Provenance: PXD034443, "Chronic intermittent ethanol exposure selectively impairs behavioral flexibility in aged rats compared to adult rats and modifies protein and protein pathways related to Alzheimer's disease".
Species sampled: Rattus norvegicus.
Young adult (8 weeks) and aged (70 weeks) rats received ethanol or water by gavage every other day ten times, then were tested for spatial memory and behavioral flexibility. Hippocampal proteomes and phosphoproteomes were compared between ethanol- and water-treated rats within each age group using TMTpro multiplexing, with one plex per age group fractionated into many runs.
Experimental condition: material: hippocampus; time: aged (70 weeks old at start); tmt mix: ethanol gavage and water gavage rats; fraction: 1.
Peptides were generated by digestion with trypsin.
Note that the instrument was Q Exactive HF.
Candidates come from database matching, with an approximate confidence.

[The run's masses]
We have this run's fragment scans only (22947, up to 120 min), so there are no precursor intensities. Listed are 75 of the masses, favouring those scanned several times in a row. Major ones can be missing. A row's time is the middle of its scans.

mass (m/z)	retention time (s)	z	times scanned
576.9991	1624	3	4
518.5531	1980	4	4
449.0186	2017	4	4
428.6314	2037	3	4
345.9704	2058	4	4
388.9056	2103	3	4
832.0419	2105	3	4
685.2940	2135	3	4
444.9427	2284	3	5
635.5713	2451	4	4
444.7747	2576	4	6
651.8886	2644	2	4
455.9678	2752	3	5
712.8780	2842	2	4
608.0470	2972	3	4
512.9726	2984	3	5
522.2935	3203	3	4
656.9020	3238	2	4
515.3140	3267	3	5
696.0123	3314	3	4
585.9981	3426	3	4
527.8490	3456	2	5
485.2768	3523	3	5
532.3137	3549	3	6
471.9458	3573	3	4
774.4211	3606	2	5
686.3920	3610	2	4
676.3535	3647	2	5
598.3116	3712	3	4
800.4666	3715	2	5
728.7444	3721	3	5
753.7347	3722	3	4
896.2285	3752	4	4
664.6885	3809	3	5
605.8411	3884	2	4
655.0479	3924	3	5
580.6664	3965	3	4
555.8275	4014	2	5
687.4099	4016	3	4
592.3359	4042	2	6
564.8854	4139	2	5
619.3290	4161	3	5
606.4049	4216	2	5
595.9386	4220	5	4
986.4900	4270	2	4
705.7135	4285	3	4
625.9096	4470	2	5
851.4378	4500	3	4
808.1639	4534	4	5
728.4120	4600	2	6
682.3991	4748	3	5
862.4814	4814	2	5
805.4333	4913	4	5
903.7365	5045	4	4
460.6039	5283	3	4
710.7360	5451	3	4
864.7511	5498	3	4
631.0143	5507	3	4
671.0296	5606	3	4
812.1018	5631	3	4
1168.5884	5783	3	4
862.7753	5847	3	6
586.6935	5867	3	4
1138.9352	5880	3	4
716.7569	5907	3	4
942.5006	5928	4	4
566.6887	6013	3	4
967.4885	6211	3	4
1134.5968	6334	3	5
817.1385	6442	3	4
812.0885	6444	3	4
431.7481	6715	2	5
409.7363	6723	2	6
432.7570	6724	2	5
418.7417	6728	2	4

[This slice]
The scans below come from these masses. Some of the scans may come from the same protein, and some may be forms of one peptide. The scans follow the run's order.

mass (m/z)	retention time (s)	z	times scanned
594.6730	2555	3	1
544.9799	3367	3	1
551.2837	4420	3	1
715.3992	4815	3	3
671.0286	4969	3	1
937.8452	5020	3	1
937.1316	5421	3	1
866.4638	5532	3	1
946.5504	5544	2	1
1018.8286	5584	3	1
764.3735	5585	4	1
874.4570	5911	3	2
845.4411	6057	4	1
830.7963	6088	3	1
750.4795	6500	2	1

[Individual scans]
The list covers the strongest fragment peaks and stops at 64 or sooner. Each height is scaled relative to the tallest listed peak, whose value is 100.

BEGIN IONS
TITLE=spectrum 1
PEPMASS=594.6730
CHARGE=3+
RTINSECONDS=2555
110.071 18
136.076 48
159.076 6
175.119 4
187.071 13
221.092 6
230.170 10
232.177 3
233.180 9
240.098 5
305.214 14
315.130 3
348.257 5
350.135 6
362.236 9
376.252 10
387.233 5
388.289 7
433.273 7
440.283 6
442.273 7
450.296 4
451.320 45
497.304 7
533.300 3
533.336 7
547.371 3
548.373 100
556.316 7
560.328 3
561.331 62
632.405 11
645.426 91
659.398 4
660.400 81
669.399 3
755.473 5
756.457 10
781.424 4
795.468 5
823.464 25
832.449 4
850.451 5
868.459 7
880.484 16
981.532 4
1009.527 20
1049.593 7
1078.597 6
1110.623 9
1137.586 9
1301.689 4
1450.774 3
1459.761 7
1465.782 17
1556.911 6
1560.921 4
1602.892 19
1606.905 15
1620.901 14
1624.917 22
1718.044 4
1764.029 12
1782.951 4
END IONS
Peak assignments: imm(Y) (136.076) | internal GE-CO (159.076) | internal GE (187.071) | internal YG (221.092) | whole tag (305.214) | internal GEQ (315.130) | a(1) (348.257) | internal YGE (350.135) | b(1) (376.252) | b(2) (433.273) | y(1) (451.320) | a(3) (533.336) | y(2) (548.373) | b(3) (561.331) | a(4) (632.405) | y(3) (645.426) | b(4) (660.400) | y(4)-H2O (755.473) | y(4)-NH3 (756.457) | a(5) (795.468) | b(5) (823.464) | b(6) (880.484) | a(7) (981.532) | b(7) (1009.527) | b(8) (1137.586)
Best hit: [TMTpro]-AGQVYGEQPPK[TMTpro], probability 99%
From: Caskin-1 (Caskin1, Q8VHK2)

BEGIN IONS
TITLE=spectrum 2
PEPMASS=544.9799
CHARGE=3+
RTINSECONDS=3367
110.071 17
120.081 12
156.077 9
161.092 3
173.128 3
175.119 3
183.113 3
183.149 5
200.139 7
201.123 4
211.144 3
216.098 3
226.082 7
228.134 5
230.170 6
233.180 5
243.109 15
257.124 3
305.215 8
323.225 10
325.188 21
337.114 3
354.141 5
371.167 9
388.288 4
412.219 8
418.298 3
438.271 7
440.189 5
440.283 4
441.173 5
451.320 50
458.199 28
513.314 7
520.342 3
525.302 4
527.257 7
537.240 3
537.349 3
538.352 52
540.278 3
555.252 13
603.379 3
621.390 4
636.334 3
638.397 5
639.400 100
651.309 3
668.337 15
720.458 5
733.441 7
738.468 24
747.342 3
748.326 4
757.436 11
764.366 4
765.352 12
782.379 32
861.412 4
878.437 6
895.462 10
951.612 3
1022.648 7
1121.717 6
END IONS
Peak assignments: internal VT-CO (173.128) | internal VT-H2O (183.113) | internal PI-CO (183.149) | internal IN-CO (200.139) | internal VT (201.123) | internal PI (211.144) | internal QS (216.098) | b(2)-NH3 (226.082) | internal IN (228.134) | b(2) (243.109) | internal QQ (257.124) | whole tag (305.215) | internal PIN (325.188) | b(3)-NH3 (354.141) | b(3) (371.167) | internal SPIN (412.219) | internal PINI (438.271) | b(4)-H2O (440.189) | b(4)-NH3 (441.173) | y(1) (451.320) | b(4) (458.199) | y(2)-H2O (520.342) | a(5) (527.257) | b(5)-H2O (537.240) | y(2) (538.352) | b(5) (555.252) | y(3)-H2O (621.390) | y(3) (639.400) | b(6)-NH3 (651.309) | b(6) (668.337) | y(4)-H2O (720.458) | y(4) (738.468) | b(7)-H2O (764.366) | b(7)-NH3 (765.352) | b(7) (782.379) | b(8)-NH3 (878.437) | b(8) (895.462)
Best hit: NQQSPINIVTSK[TMTpro], probability 99%
From: Carbonic anhydrase 4 (Ca4, P48284)

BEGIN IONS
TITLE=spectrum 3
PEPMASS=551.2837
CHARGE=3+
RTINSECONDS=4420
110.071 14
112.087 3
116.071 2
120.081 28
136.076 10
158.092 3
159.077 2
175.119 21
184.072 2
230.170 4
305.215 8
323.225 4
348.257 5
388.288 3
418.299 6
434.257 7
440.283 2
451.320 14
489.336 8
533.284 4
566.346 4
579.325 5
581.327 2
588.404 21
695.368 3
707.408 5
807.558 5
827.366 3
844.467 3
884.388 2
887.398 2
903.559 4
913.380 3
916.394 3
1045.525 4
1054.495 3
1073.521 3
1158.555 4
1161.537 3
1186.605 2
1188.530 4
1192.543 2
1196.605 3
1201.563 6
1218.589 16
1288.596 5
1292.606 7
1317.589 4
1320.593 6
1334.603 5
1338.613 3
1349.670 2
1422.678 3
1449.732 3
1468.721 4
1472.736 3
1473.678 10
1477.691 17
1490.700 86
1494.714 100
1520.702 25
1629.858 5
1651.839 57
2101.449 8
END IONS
Peak assignments: imm(R-NH3) (112.087) | imm(F) (120.081) | imm(Y) (136.076) | y(1)-NH3 (158.092) | y(1) (175.119) | whole tag (305.215) | b(1) (434.257) | y(4) (579.325) | b(2) (581.327) | b(3) (695.368) | y(6)-NH3 (827.366) | a(6) (1045.525) | y(8)-NH3 (1054.495) | b(6) (1073.521) | b(7) (1186.605) | y(9)-NH3 (1201.563) | y(9) (1218.589) | b(8) (1349.670) | parent (1651.839)
Best hit: [TMTpro]-EFNLNELYQR and a sodium ion in place of a proton (+21.982 Da), position not fixed by the fragments, probability 90%
From: Thioredoxin-related transmembrane protein 2 (Tmx2, Q5XIK2)

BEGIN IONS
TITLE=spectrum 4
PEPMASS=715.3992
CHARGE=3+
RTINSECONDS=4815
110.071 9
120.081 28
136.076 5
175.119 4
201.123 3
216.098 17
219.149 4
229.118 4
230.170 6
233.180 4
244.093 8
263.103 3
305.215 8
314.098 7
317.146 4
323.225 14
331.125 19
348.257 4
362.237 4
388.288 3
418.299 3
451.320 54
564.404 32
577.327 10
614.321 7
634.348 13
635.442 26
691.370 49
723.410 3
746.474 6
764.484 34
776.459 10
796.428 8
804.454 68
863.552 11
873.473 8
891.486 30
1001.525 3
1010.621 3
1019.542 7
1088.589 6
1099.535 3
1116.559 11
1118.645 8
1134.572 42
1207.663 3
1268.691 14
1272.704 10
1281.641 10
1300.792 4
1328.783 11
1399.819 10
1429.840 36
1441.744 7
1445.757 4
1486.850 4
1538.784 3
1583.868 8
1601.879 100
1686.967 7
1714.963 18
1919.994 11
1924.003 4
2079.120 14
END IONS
Peak assignments: imm(F) (120.081) | internal LS (201.123) | internal SQ (216.098) | internal VE (229.118) | internal QD (244.093) | internal DF (263.103) | whole tag (305.215) | internal SQD (331.125) | b(1) (362.237) | y(1) (451.320) | y(2) (564.404) | b(3) (577.327) | b(4) (634.348) | y(3) (635.442) | b(5) (691.370) | y(4)-H2O (746.474) | y(4) (764.484) | a(6) (776.459) | b(6) (804.454) | y(5) (863.552) | b(7)-H2O (873.473) | b(7) (891.486) | b(8)-H2O (1001.525) | y(6) (1010.621) | b(8) (1019.542) | b(9)-H2O (1116.559) | b(9) (1134.572) | b(10) (1281.641)
Best hit: [TMTpro]-GSQGGLSQDFVEALK[TMTpro], probability 99%
From: Probable D-lactate dehydrogenase, mitochondrial (Ldhd, A0A0G2K1W9)

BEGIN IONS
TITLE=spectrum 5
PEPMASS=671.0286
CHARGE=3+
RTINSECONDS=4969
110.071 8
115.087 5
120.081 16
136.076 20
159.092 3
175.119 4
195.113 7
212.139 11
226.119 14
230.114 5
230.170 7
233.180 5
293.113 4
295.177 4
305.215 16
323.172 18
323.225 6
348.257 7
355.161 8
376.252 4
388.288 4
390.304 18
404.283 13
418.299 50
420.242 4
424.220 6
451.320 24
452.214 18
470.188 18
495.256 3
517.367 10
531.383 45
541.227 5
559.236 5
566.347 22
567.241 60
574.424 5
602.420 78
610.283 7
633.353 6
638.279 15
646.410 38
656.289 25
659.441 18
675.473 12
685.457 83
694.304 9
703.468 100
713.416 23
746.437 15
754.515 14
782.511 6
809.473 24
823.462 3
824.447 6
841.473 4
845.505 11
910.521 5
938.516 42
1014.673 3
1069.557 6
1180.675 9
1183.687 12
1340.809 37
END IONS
Peak assignments: imm(F) (120.081) | imm(Y) (136.076) | whole tag (305.215) | b(1) (404.283) | y(1) (451.320) | b(2) (517.367) | y(2) (566.347) | b(3) (646.410) | y(3) (713.416) | b(4) (809.473) | y(4)-H2O (823.462) | y(4)-NH3 (824.447) | y(4) (841.473) | a(5) (910.521) | b(5) (938.516) | b(6) (1069.557)
Best hit: [TMTpro]-VLEYEMTQFDK[TMTpro], probability 99%
From: Ankyrin repeat domain containing 50 (Ankrd50, F1LWB9)

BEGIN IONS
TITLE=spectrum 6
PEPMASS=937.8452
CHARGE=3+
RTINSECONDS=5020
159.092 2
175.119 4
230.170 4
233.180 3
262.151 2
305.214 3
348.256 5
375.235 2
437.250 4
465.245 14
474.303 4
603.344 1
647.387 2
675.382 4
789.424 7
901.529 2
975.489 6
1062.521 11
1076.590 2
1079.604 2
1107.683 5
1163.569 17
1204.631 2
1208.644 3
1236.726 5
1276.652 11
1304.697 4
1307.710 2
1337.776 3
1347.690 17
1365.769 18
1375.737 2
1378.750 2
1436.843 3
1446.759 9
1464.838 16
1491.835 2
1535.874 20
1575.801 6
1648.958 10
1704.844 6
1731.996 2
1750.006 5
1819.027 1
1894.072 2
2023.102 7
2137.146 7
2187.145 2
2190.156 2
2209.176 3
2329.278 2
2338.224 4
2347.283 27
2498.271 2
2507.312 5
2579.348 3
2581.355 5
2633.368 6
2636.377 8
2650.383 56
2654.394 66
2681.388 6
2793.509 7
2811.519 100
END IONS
Peak assignments: imm(W) (159.092) | y(1) (175.119) | y(2) (262.151) | whole tag (305.214) | y(3) (375.235) | a(1) (437.250) | b(1) (465.245) | y(4) (474.303) | y(5) (603.344) | a(3) (647.387) | b(3) (675.382) | y(6) (789.424) | internal PIK[TMTpro]EE (901.529) | y(8) (975.489) | y(9) (1062.521) | b(4) (1107.683) | y(10) (1163.569) | b(5) (1236.726) | y(11) (1276.652) | a(6) (1337.776) | y(12) (1347.690) | b(6) (1365.769) | a(7) (1436.843) | y(13) (1446.759) | b(7) (1464.838) | b(8) (1535.874) | y(14) (1575.801) | b(9) (1648.958) | y(15) (1704.844) | b(10)-H2O (1731.996) | b(10) (1750.006) | b(11)-H2O (1819.027) | b(12) (1894.072) | b(13) (2023.102) | y(16) (2137.146) | b(14) (2209.176) | y(18)-H2O (2329.278) | b(15) (2338.224) | y(18) (2347.283) | parent (2811.519)
Best hit: [TMTpro]-C[Carbamidomethyl]PIK[TMTpro]EEVALTSGEWEVLSR, probability 99%
From: dipeptidyl-peptidase IV (Dpp9, A0A8I6GBE0)

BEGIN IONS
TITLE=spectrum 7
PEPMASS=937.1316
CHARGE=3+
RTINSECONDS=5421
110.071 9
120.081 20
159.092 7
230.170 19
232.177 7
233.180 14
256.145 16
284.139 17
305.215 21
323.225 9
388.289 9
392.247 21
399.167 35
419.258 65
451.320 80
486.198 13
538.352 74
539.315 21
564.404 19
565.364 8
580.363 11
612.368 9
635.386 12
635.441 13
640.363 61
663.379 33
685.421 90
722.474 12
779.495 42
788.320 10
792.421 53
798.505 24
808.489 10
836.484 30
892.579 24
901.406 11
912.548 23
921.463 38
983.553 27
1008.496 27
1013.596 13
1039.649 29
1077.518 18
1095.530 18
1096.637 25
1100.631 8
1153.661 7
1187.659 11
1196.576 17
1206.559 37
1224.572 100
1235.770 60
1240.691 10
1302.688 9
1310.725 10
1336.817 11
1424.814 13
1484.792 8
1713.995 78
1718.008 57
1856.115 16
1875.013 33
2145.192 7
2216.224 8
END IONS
Peak assignments: imm(F) (120.081) | imm(W) (159.092) | internal PW-CO (256.145) | internal PW (284.139) | whole tag (305.215) | internal PWD (399.167) | b(1) (419.258) | y(1) (451.320) | internal PWDS (486.198) | y(2) (538.352) | a(3) (635.386) | b(3) (663.379) | y(3) (685.421) | b(4) (792.421) | y(4) (798.505) | y(5) (912.548) | b(5) (921.463) | b(6) (1008.496) | y(6) (1013.596) | b(7)-H2O (1077.518) | b(7) (1095.530) | y(7) (1100.631) | y(8) (1187.659) | a(8) (1196.576) | b(8)-H2O (1206.559) | b(8) (1224.572) | y(9) (1302.688)
Best hit: [TMTpro]-NPFEESSEPWDSSTNLFSK[TMTpro], probability 99%
From: Rab11 family-interacting protein 2 (Rab11fip2, A0A8I6A8W0)

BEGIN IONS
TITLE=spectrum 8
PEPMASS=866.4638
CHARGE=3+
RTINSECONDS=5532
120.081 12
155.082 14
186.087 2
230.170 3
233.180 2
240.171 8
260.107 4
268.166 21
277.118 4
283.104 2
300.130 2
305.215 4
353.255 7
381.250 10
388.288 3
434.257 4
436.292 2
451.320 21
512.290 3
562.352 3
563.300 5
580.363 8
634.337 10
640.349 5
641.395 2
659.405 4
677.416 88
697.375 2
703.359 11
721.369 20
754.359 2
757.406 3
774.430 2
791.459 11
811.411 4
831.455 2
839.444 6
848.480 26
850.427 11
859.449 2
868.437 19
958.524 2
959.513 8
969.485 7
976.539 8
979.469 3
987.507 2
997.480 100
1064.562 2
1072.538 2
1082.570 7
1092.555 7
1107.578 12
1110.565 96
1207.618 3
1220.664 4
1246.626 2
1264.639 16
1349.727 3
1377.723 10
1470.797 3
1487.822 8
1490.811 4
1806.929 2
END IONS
Peak assignments: imm(F) (120.081) | internal PG (155.082) | internal QG (186.087) | internal MQ (260.107) | internal LPG (268.166) | internal FE (277.118) | internal QGN (300.130) | whole tag (305.215) | internal LPGL (381.250) | b(1) (434.257) | y(1) (451.320) | internal PGLLM (512.290) | y(2)-H2O (562.352) | b(2) (563.300) | y(2) (580.363) | b(3) (634.337) | internal PGLLMQ (640.349) | y(3)-H2O (659.405) | y(3) (677.416) | b(4)-H2O (703.359) | b(4) (721.369) | y(4)-NH3 (774.430) | y(4) (791.459) | y(5)-NH3 (831.455) | y(5) (848.480) | b(5)-H2O (850.427) | b(5) (868.437) | y(6)-H2O (958.524) | y(6)-NH3 (959.513) | a(6) (969.485) | y(6) (976.539) | b(6)-H2O (979.469) | b(6) (997.480) | y(17)++ (1082.570) | b(7)-H2O (1092.555) | y(7) (1107.578) | b(7) (1110.565) | b(8) (1207.618) | y(8) (1220.664) | b(9)-H2O (1246.626) | b(9) (1264.639) | a(10) (1349.727) | b(10) (1377.723) | y(11)-NH3 (1470.797) | y(11) (1487.822) | b(11) (1490.811) | b(14) (1806.929)
Best hit: [TMTpro]-EEASFELPGLLMQGNPEK[TMTpro], probability 99%
From: Rab11 family-interacting protein 2 (Rab11fip2, A0A8I6A8W0)

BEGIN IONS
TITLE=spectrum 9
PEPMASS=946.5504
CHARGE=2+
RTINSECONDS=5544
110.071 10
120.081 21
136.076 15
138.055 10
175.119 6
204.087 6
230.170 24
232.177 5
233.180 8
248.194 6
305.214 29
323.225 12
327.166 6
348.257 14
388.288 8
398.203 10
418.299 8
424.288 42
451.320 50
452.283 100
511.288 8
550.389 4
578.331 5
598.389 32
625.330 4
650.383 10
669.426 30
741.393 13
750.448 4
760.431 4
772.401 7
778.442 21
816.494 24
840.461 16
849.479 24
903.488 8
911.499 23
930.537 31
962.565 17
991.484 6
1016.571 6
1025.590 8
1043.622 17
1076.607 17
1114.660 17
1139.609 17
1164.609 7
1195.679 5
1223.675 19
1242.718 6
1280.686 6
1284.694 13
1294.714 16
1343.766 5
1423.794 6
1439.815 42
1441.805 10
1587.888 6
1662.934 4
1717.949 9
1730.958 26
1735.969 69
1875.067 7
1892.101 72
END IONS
Peak assignments: imm(F) (120.081) | whole tag (305.214) | internal PTQ (327.166) | internal PTQA (398.203) | a(1) (424.288) | y(1) (451.320) | b(1) (452.283) | internal PTQAL (511.288) | y(2) (598.389) | internal PTQALN (625.330) | b(3) (650.383) | y(3) (669.426) | a(4) (750.448) | b(4)-H2O (760.431) | b(4) (778.442) | y(4) (816.494) | b(5) (849.479) | y(5) (930.537) | b(6) (962.565) | y(6) (1043.622) | b(7) (1076.607) | y(7) (1114.660) | a(8) (1195.679) | b(8) (1223.675) | y(8) (1242.718) | b(9) (1294.714) | y(9) (1343.766) | parent (1892.101)
Best hit: [TMTpro]-FPTQALNFAFK[TMTpro], probability 99%
From: ADP/ATP translocase 1 (Slc25a4, Q05962) (or a close relative)

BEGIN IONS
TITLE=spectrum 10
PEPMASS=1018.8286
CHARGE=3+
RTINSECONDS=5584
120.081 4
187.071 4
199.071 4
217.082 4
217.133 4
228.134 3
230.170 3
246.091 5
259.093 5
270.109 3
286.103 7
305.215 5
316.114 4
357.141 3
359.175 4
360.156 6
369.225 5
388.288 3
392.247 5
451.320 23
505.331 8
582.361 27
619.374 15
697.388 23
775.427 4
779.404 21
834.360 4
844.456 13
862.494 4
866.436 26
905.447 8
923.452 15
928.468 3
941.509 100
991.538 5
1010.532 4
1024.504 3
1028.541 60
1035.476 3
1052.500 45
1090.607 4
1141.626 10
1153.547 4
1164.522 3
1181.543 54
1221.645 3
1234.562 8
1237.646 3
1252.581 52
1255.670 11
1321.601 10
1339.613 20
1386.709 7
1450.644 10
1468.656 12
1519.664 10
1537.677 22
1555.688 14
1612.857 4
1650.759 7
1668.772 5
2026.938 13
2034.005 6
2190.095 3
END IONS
Peak assignments: imm(F) (120.081) | internal GE (187.071) | internal SE-H2O (199.071) | internal SE (217.082) | internal LN (228.134) | internal MN (246.091) | internal EE (259.093) | whole tag (305.215) | internal GEE (316.114) | internal LMN (359.175) | internal PFD (360.156) | b(1) (392.247) | y(1) (451.320) | b(2) (505.331) | y(2) (582.361) | b(3) (619.374) | y(3) (697.388) | b(4) (779.404) | y(4) (844.456) | b(5) (866.436) | b(6)-H2O (905.447) | b(6) (923.452) | y(14)-H2O++ (928.468) | y(5) (941.509) | y(6)-H2O (1010.532) | a(7) (1024.504) | y(6) (1028.541) | b(7)-NH3 (1035.476) | b(7) (1052.500) | y(7) (1141.626) | a(8) (1153.547) | b(8)-NH3 (1164.522) | b(8) (1181.543) | b(9)-H2O (1234.562) | b(9) (1252.581) | y(8) (1255.670) | b(10)-H2O (1321.601) | b(10) (1339.613) | y(9) (1386.709) | b(11)-H2O (1450.644) | b(11) (1468.656) | b(12)-H2O (1537.677) | b(12) (1555.688) | b(13)-H2O (1650.759) | b(13) (1668.772) | b(16) (2026.938)
Best hit: [TMTpro]-SLNC[Carbamidomethyl]SGEEASESLMNLSPFDMK[TMTpro], probability 99%
From: Phosphorylase b kinase regulatory subunit (Phka2, A0A8I6A710)

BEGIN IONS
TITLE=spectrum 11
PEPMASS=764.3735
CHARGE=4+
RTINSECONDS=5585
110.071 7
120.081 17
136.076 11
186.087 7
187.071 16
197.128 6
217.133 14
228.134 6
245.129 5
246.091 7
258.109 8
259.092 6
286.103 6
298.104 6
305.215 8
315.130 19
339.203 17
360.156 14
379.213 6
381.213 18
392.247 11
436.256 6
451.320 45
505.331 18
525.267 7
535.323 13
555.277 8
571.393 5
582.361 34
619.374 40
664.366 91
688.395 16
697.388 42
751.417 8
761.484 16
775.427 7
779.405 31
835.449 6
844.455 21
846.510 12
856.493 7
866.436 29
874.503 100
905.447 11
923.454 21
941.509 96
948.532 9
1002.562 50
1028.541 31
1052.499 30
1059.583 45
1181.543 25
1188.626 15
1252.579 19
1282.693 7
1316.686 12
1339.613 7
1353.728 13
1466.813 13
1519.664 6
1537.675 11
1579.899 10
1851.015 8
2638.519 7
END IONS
The same neutral mass as scan 10, in a different charge state and at about the same time. Shared peaks include scan 10's b(9), b(10), y(1), y(2), y(3), y(4), y(5) and y(6).
Peak assignments: imm(F) (120.081) | internal GE (187.071) | internal PF-CO (217.133) | internal LN (228.134) | internal PF (245.129) | internal MN (246.091) | internal EE (259.092) | whole tag (305.215) | internal PFD (360.156) | b(1) (392.247) | y(1) (451.320) | b(2) (505.331) | y(2) (582.361) | b(3) (619.374) | y(3) (697.388) | b(4) (779.405) | y(4) (844.455) | b(5) (866.436) | b(6)-H2O (905.447) | b(6) (923.454) | y(5) (941.509) | y(6) (1028.541) | b(7) (1052.499) | b(8) (1181.543) | b(9) (1252.579) | b(10) (1339.613) | b(12)-H2O (1537.675)
Best hit: [TMTpro]-SLNC[Carbamidomethyl]SGEEASESLMNLSPFDMK[TMTpro], probability 99%
From: Phosphorylase b kinase regulatory subunit (Phka2, A0A8I6A710)

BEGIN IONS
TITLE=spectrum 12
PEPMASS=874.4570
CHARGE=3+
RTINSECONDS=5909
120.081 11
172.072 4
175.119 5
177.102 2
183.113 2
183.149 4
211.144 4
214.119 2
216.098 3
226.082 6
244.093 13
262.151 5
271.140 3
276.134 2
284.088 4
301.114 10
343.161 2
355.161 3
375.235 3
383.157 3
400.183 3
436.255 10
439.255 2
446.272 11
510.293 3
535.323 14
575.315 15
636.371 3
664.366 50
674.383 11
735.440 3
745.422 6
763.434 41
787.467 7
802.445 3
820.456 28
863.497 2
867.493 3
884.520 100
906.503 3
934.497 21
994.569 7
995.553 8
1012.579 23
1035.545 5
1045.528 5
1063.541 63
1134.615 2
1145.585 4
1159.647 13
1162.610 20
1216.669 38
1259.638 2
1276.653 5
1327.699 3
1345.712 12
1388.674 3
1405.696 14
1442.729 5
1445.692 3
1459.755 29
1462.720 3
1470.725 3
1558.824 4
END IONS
Peak assignments: imm(F) (120.081) | internal GN (172.072) | y(1) (175.119) | internal PL-CO (183.149) | internal PL (211.144) | internal VN (214.119) | internal NE-CO (216.098) | internal NE-H2O (226.082) | internal NE (244.093) | y(2) (262.151) | internal VGN (271.140) | internal FQ (276.134) | internal GNE (301.114) | internal NEV (343.161) | y(3) (375.235) | internal EVGN (400.183) | b(1) (436.255) | internal PLVE (439.255) | y(4) (446.272) | internal PLVEA (510.293) | b(2) (535.323) | y(5) (575.315) | a(3) (636.371) | b(3) (664.366) | y(6) (674.383) | a(4) (735.440) | b(4)-H2O (745.422) | b(4) (763.434) | y(7) (787.467) | b(5)-H2O (802.445) | b(5) (820.456) | y(8)-NH3 (867.493) | y(8) (884.520) | a(6) (906.503) | b(6) (934.497) | y(9)-H2O (994.569) | y(9)-NH3 (995.553) | y(9) (1012.579) | a(7) (1035.545) | b(7)-H2O (1045.528) | b(7) (1063.541) | a(8) (1134.615) | b(8)-NH3 (1145.585) | y(10) (1159.647) | b(8) (1162.610) | y(11) (1216.669) | b(9) (1276.653) | y(12)-H2O (1327.699) | y(12) (1345.712) | b(10)-NH3 (1388.674) | b(10) (1405.696) | y(13)-NH3 (1442.729) | b(11)-NH3 (1445.692) | y(13) (1459.755) | b(11) (1462.720) | y(14) (1558.824)
Best hit: [TMTpro]-MVEVGNEVNEGFQPLVEALSR, probability 99%
From: Carbonic anhydrase 4 (Ca4, P48284)

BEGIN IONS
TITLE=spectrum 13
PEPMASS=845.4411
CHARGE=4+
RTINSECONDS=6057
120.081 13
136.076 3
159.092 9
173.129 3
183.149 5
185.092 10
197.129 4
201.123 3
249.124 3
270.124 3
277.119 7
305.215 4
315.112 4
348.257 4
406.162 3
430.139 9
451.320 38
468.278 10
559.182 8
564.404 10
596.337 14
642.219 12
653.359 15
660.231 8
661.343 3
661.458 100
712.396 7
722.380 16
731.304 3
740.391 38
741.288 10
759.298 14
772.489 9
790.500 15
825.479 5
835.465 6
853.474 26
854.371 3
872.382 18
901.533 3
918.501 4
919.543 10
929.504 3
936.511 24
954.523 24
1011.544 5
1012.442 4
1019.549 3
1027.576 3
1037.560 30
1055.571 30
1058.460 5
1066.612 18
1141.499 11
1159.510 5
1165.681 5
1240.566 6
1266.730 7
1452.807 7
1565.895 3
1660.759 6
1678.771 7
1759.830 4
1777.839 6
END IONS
Peak assignments: imm(F) (120.081) | imm(Y) (136.076) | imm(W) (159.092) | internal SL-CO (173.129) | internal SL (201.123) | internal FE-CO (249.124) | internal FE (277.119) | whole tag (305.215) | internal PGC[Carbamidomethyl] (315.112) | internal FEE (406.162) | internal PGC[Carbamidomethyl]D (430.139) | y(1) (451.320) | b(1) (468.278) | internal PGC[Carbamidomethyl]DE (559.182) | y(2) (564.404) | b(2) (596.337) | b(3) (653.359) | internal PGC[Carbamidomethyl]DET (660.231) | y(3) (661.458) | a(4) (712.396) | b(4)-H2O (722.380) | b(4) (740.391) | y(4)-H2O (772.489) | y(4) (790.500) | a(5) (825.479) | b(5)-H2O (835.465) | b(5) (853.474) | y(5)-H2O (901.533) | y(5) (919.543) | b(6)-H2O (936.511) | b(6) (954.523) | a(7) (1027.576) | b(7)-H2O (1037.560) | b(7) (1055.571) | y(6) (1066.612) | y(7) (1165.681) | y(8) (1266.730) | y(9) (1452.807) | y(10) (1565.895)
Best hit: [TMTpro]-YQGSLTTPGC[Carbamidomethyl]DETVIWTVFEEPIK[TMTpro], probability 99%
From: Carbonic anhydrase 4 (Ca4, P48284)

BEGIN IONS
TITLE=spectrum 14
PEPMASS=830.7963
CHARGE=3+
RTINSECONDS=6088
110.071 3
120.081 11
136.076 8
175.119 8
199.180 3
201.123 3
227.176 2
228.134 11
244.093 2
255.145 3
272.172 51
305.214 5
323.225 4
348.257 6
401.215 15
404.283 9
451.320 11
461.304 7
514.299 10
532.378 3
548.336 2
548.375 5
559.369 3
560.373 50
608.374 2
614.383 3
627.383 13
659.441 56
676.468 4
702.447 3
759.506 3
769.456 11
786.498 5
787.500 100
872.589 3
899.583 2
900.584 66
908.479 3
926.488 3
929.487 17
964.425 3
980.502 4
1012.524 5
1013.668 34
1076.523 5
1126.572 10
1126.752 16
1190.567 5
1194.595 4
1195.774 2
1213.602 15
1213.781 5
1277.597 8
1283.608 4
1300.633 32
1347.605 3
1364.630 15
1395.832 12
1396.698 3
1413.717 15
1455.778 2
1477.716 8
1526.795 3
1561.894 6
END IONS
Peak assignments: y(1) (175.119) | internal LL-CO (199.180) | internal LS (201.123) | internal LL (227.176) | internal VQ (228.134) | y(2)-NH3 (255.145) | y(2) (272.172) | whole tag (305.214) | y(3) (401.215) | b(1) (404.283) | b(2) (461.304) | y(4) (514.299) | a(3) (532.378) | b(3) (560.373) | y(5) (627.383) | b(4) (659.441) | a(5) (759.506) | y(7) (769.456) | b(5) (787.500) | a(6) (872.589) | b(6) (900.584) | y(8) (929.487) | y(9)-CH4SO (1012.524) | b(7) (1013.668) | y(9) (1076.523) | y(10)-CH4SO (1126.572) | b(8) (1126.752) | y(10) (1190.567) | b(9)-H2O (1195.774) | y(11)-CH4SO (1213.602) | b(9) (1213.781) | y(11) (1277.597) | y(12)-CH4SO (1300.633) | y(12)-NH3 (1347.605) | y(12) (1364.630) | y(13)-CH4SO (1413.717) | y(13) (1477.716) | y(14)-CH4SO (1526.795) | b(12) (1561.894)
Best hit: [TMTpro]-VGVVQLLLSSNM[Oxidation]C[Carbamidomethyl]AALLEPR, probability 99%
From: Caskin-1 (Caskin1, Q8VHK2)

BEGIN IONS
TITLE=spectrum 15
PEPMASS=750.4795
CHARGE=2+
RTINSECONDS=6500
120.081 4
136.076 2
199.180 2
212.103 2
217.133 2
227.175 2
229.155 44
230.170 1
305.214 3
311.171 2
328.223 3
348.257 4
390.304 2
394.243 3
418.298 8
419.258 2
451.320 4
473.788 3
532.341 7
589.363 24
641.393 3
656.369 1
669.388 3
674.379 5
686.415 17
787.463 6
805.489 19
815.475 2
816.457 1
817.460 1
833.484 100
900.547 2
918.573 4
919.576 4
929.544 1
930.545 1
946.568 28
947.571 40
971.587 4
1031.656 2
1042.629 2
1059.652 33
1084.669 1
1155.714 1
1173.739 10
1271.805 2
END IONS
Peak assignments: imm(F) (120.081) | internal LI-CO (199.180) | internal LI (227.175) | y(2) (229.155) | whole tag (305.214) | y(3) (328.223) | a(1) (390.304) | b(1) (418.298) | b(2) (532.341) | b(3) (589.363) | b(4)-NH3 (669.388) | b(4) (686.415) | a(5) (805.489) | b(5)-H2O (815.475) | b(5)-NH3 (816.457) | b(5)-NH3 iso1 (817.460) | b(5) (833.484) | a(6) (918.573) | a(6) iso1 (919.576) | b(6)-NH3 (929.544) | b(6)-NH3 iso1 (930.545) | b(6) (946.568) | a(7) (1031.656) | b(7)-NH3 (1042.629) | b(7) (1059.652) | b(8)-NH3 (1155.714) | b(9) (1271.805)
Best hit: [TMTpro]-INGPFLIIVPL, probability 99%
From: SWI/SNF-related matrix-associated actin-dependent regulator of chromatin subfamily A member 4 (Smarca4, Q8K1P7)

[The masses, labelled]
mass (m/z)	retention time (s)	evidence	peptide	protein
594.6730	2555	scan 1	[TMTpro]-AGQVYGEQPPK[TMTpro]	Caskin1
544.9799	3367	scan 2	NQQSPINIVTSK[TMTpro]	Ca4
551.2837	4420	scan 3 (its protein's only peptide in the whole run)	[TMTpro]-EFNLNELYQR + a sodium ion in place of a proton (+21.982 Da) (site open)	Tmx2 (rests on one peptide)
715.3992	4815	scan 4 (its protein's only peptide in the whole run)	[TMTpro]-GSQGGLSQDFVEALK[TMTpro]	Ldhd (rests on one peptide)
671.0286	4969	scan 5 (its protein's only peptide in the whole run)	[TMTpro]-VLEYEMTQFDK[TMTpro]	Ankrd50 (rests on one peptide)
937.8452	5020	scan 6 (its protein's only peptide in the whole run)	[TMTpro]-C[Carbamidomethyl]PIK[TMTpro]EEVALTSGEWEVLSR	Dpp9 (rests on one peptide)
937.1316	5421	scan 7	[TMTpro]-NPFEESSEPWDSSTNLFSK[TMTpro]	Rab11fip2
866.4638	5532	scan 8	[TMTpro]-EEASFELPGLLMQGNPEK[TMTpro]	Rab11fip2
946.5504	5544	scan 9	[TMTpro]-FPTQALNFAFK[TMTpro]	Slc25a4 (or a close relative)
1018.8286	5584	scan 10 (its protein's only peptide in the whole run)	[TMTpro]-SLNC[Carbamidomethyl]SGEEASESLMNLSPFDMK[TMTpro]	Phka2 (rests on one peptide)
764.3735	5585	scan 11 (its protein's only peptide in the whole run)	[TMTpro]-SLNC[Carbamidomethyl]SGEEASESLMNLSPFDMK[TMTpro]	Phka2 (rests on one peptide)
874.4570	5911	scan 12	[TMTpro]-MVEVGNEVNEGFQPLVEALSR	Ca4
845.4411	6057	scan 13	[TMTpro]-YQGSLTTPGC[Carbamidomethyl]DETVIWTVFEEPIK[TMTpro]	Ca4
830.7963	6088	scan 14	[TMTpro]-VGVVQLLLSSNM[Oxidation]C[Carbamidomethyl]AALLEPR	Caskin1
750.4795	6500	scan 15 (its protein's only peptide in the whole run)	[TMTpro]-INGPFLIIVPL	Smarca4 (rests on one peptide)

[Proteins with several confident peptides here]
- Scans 1 and 14: 2 peptides of Caskin-1 (Caskin1, Q8VHK2). These scans cover residues 161-180 and 453-463 of its 1430 residues.
- Scans 2, 12 and 13: 3 peptides of Carbonic anhydrase 4 (Ca4, P48284). These scans cover residues 48-59, 166-186 and 217-240 of its 309 residues.
- Scans 7 and 8: 2 peptides of Rab11 family-interacting protein 2 (Rab11fip2, A0A8I6A8W0). These scans cover residues 62-79 and 323-341 of its 557 residues.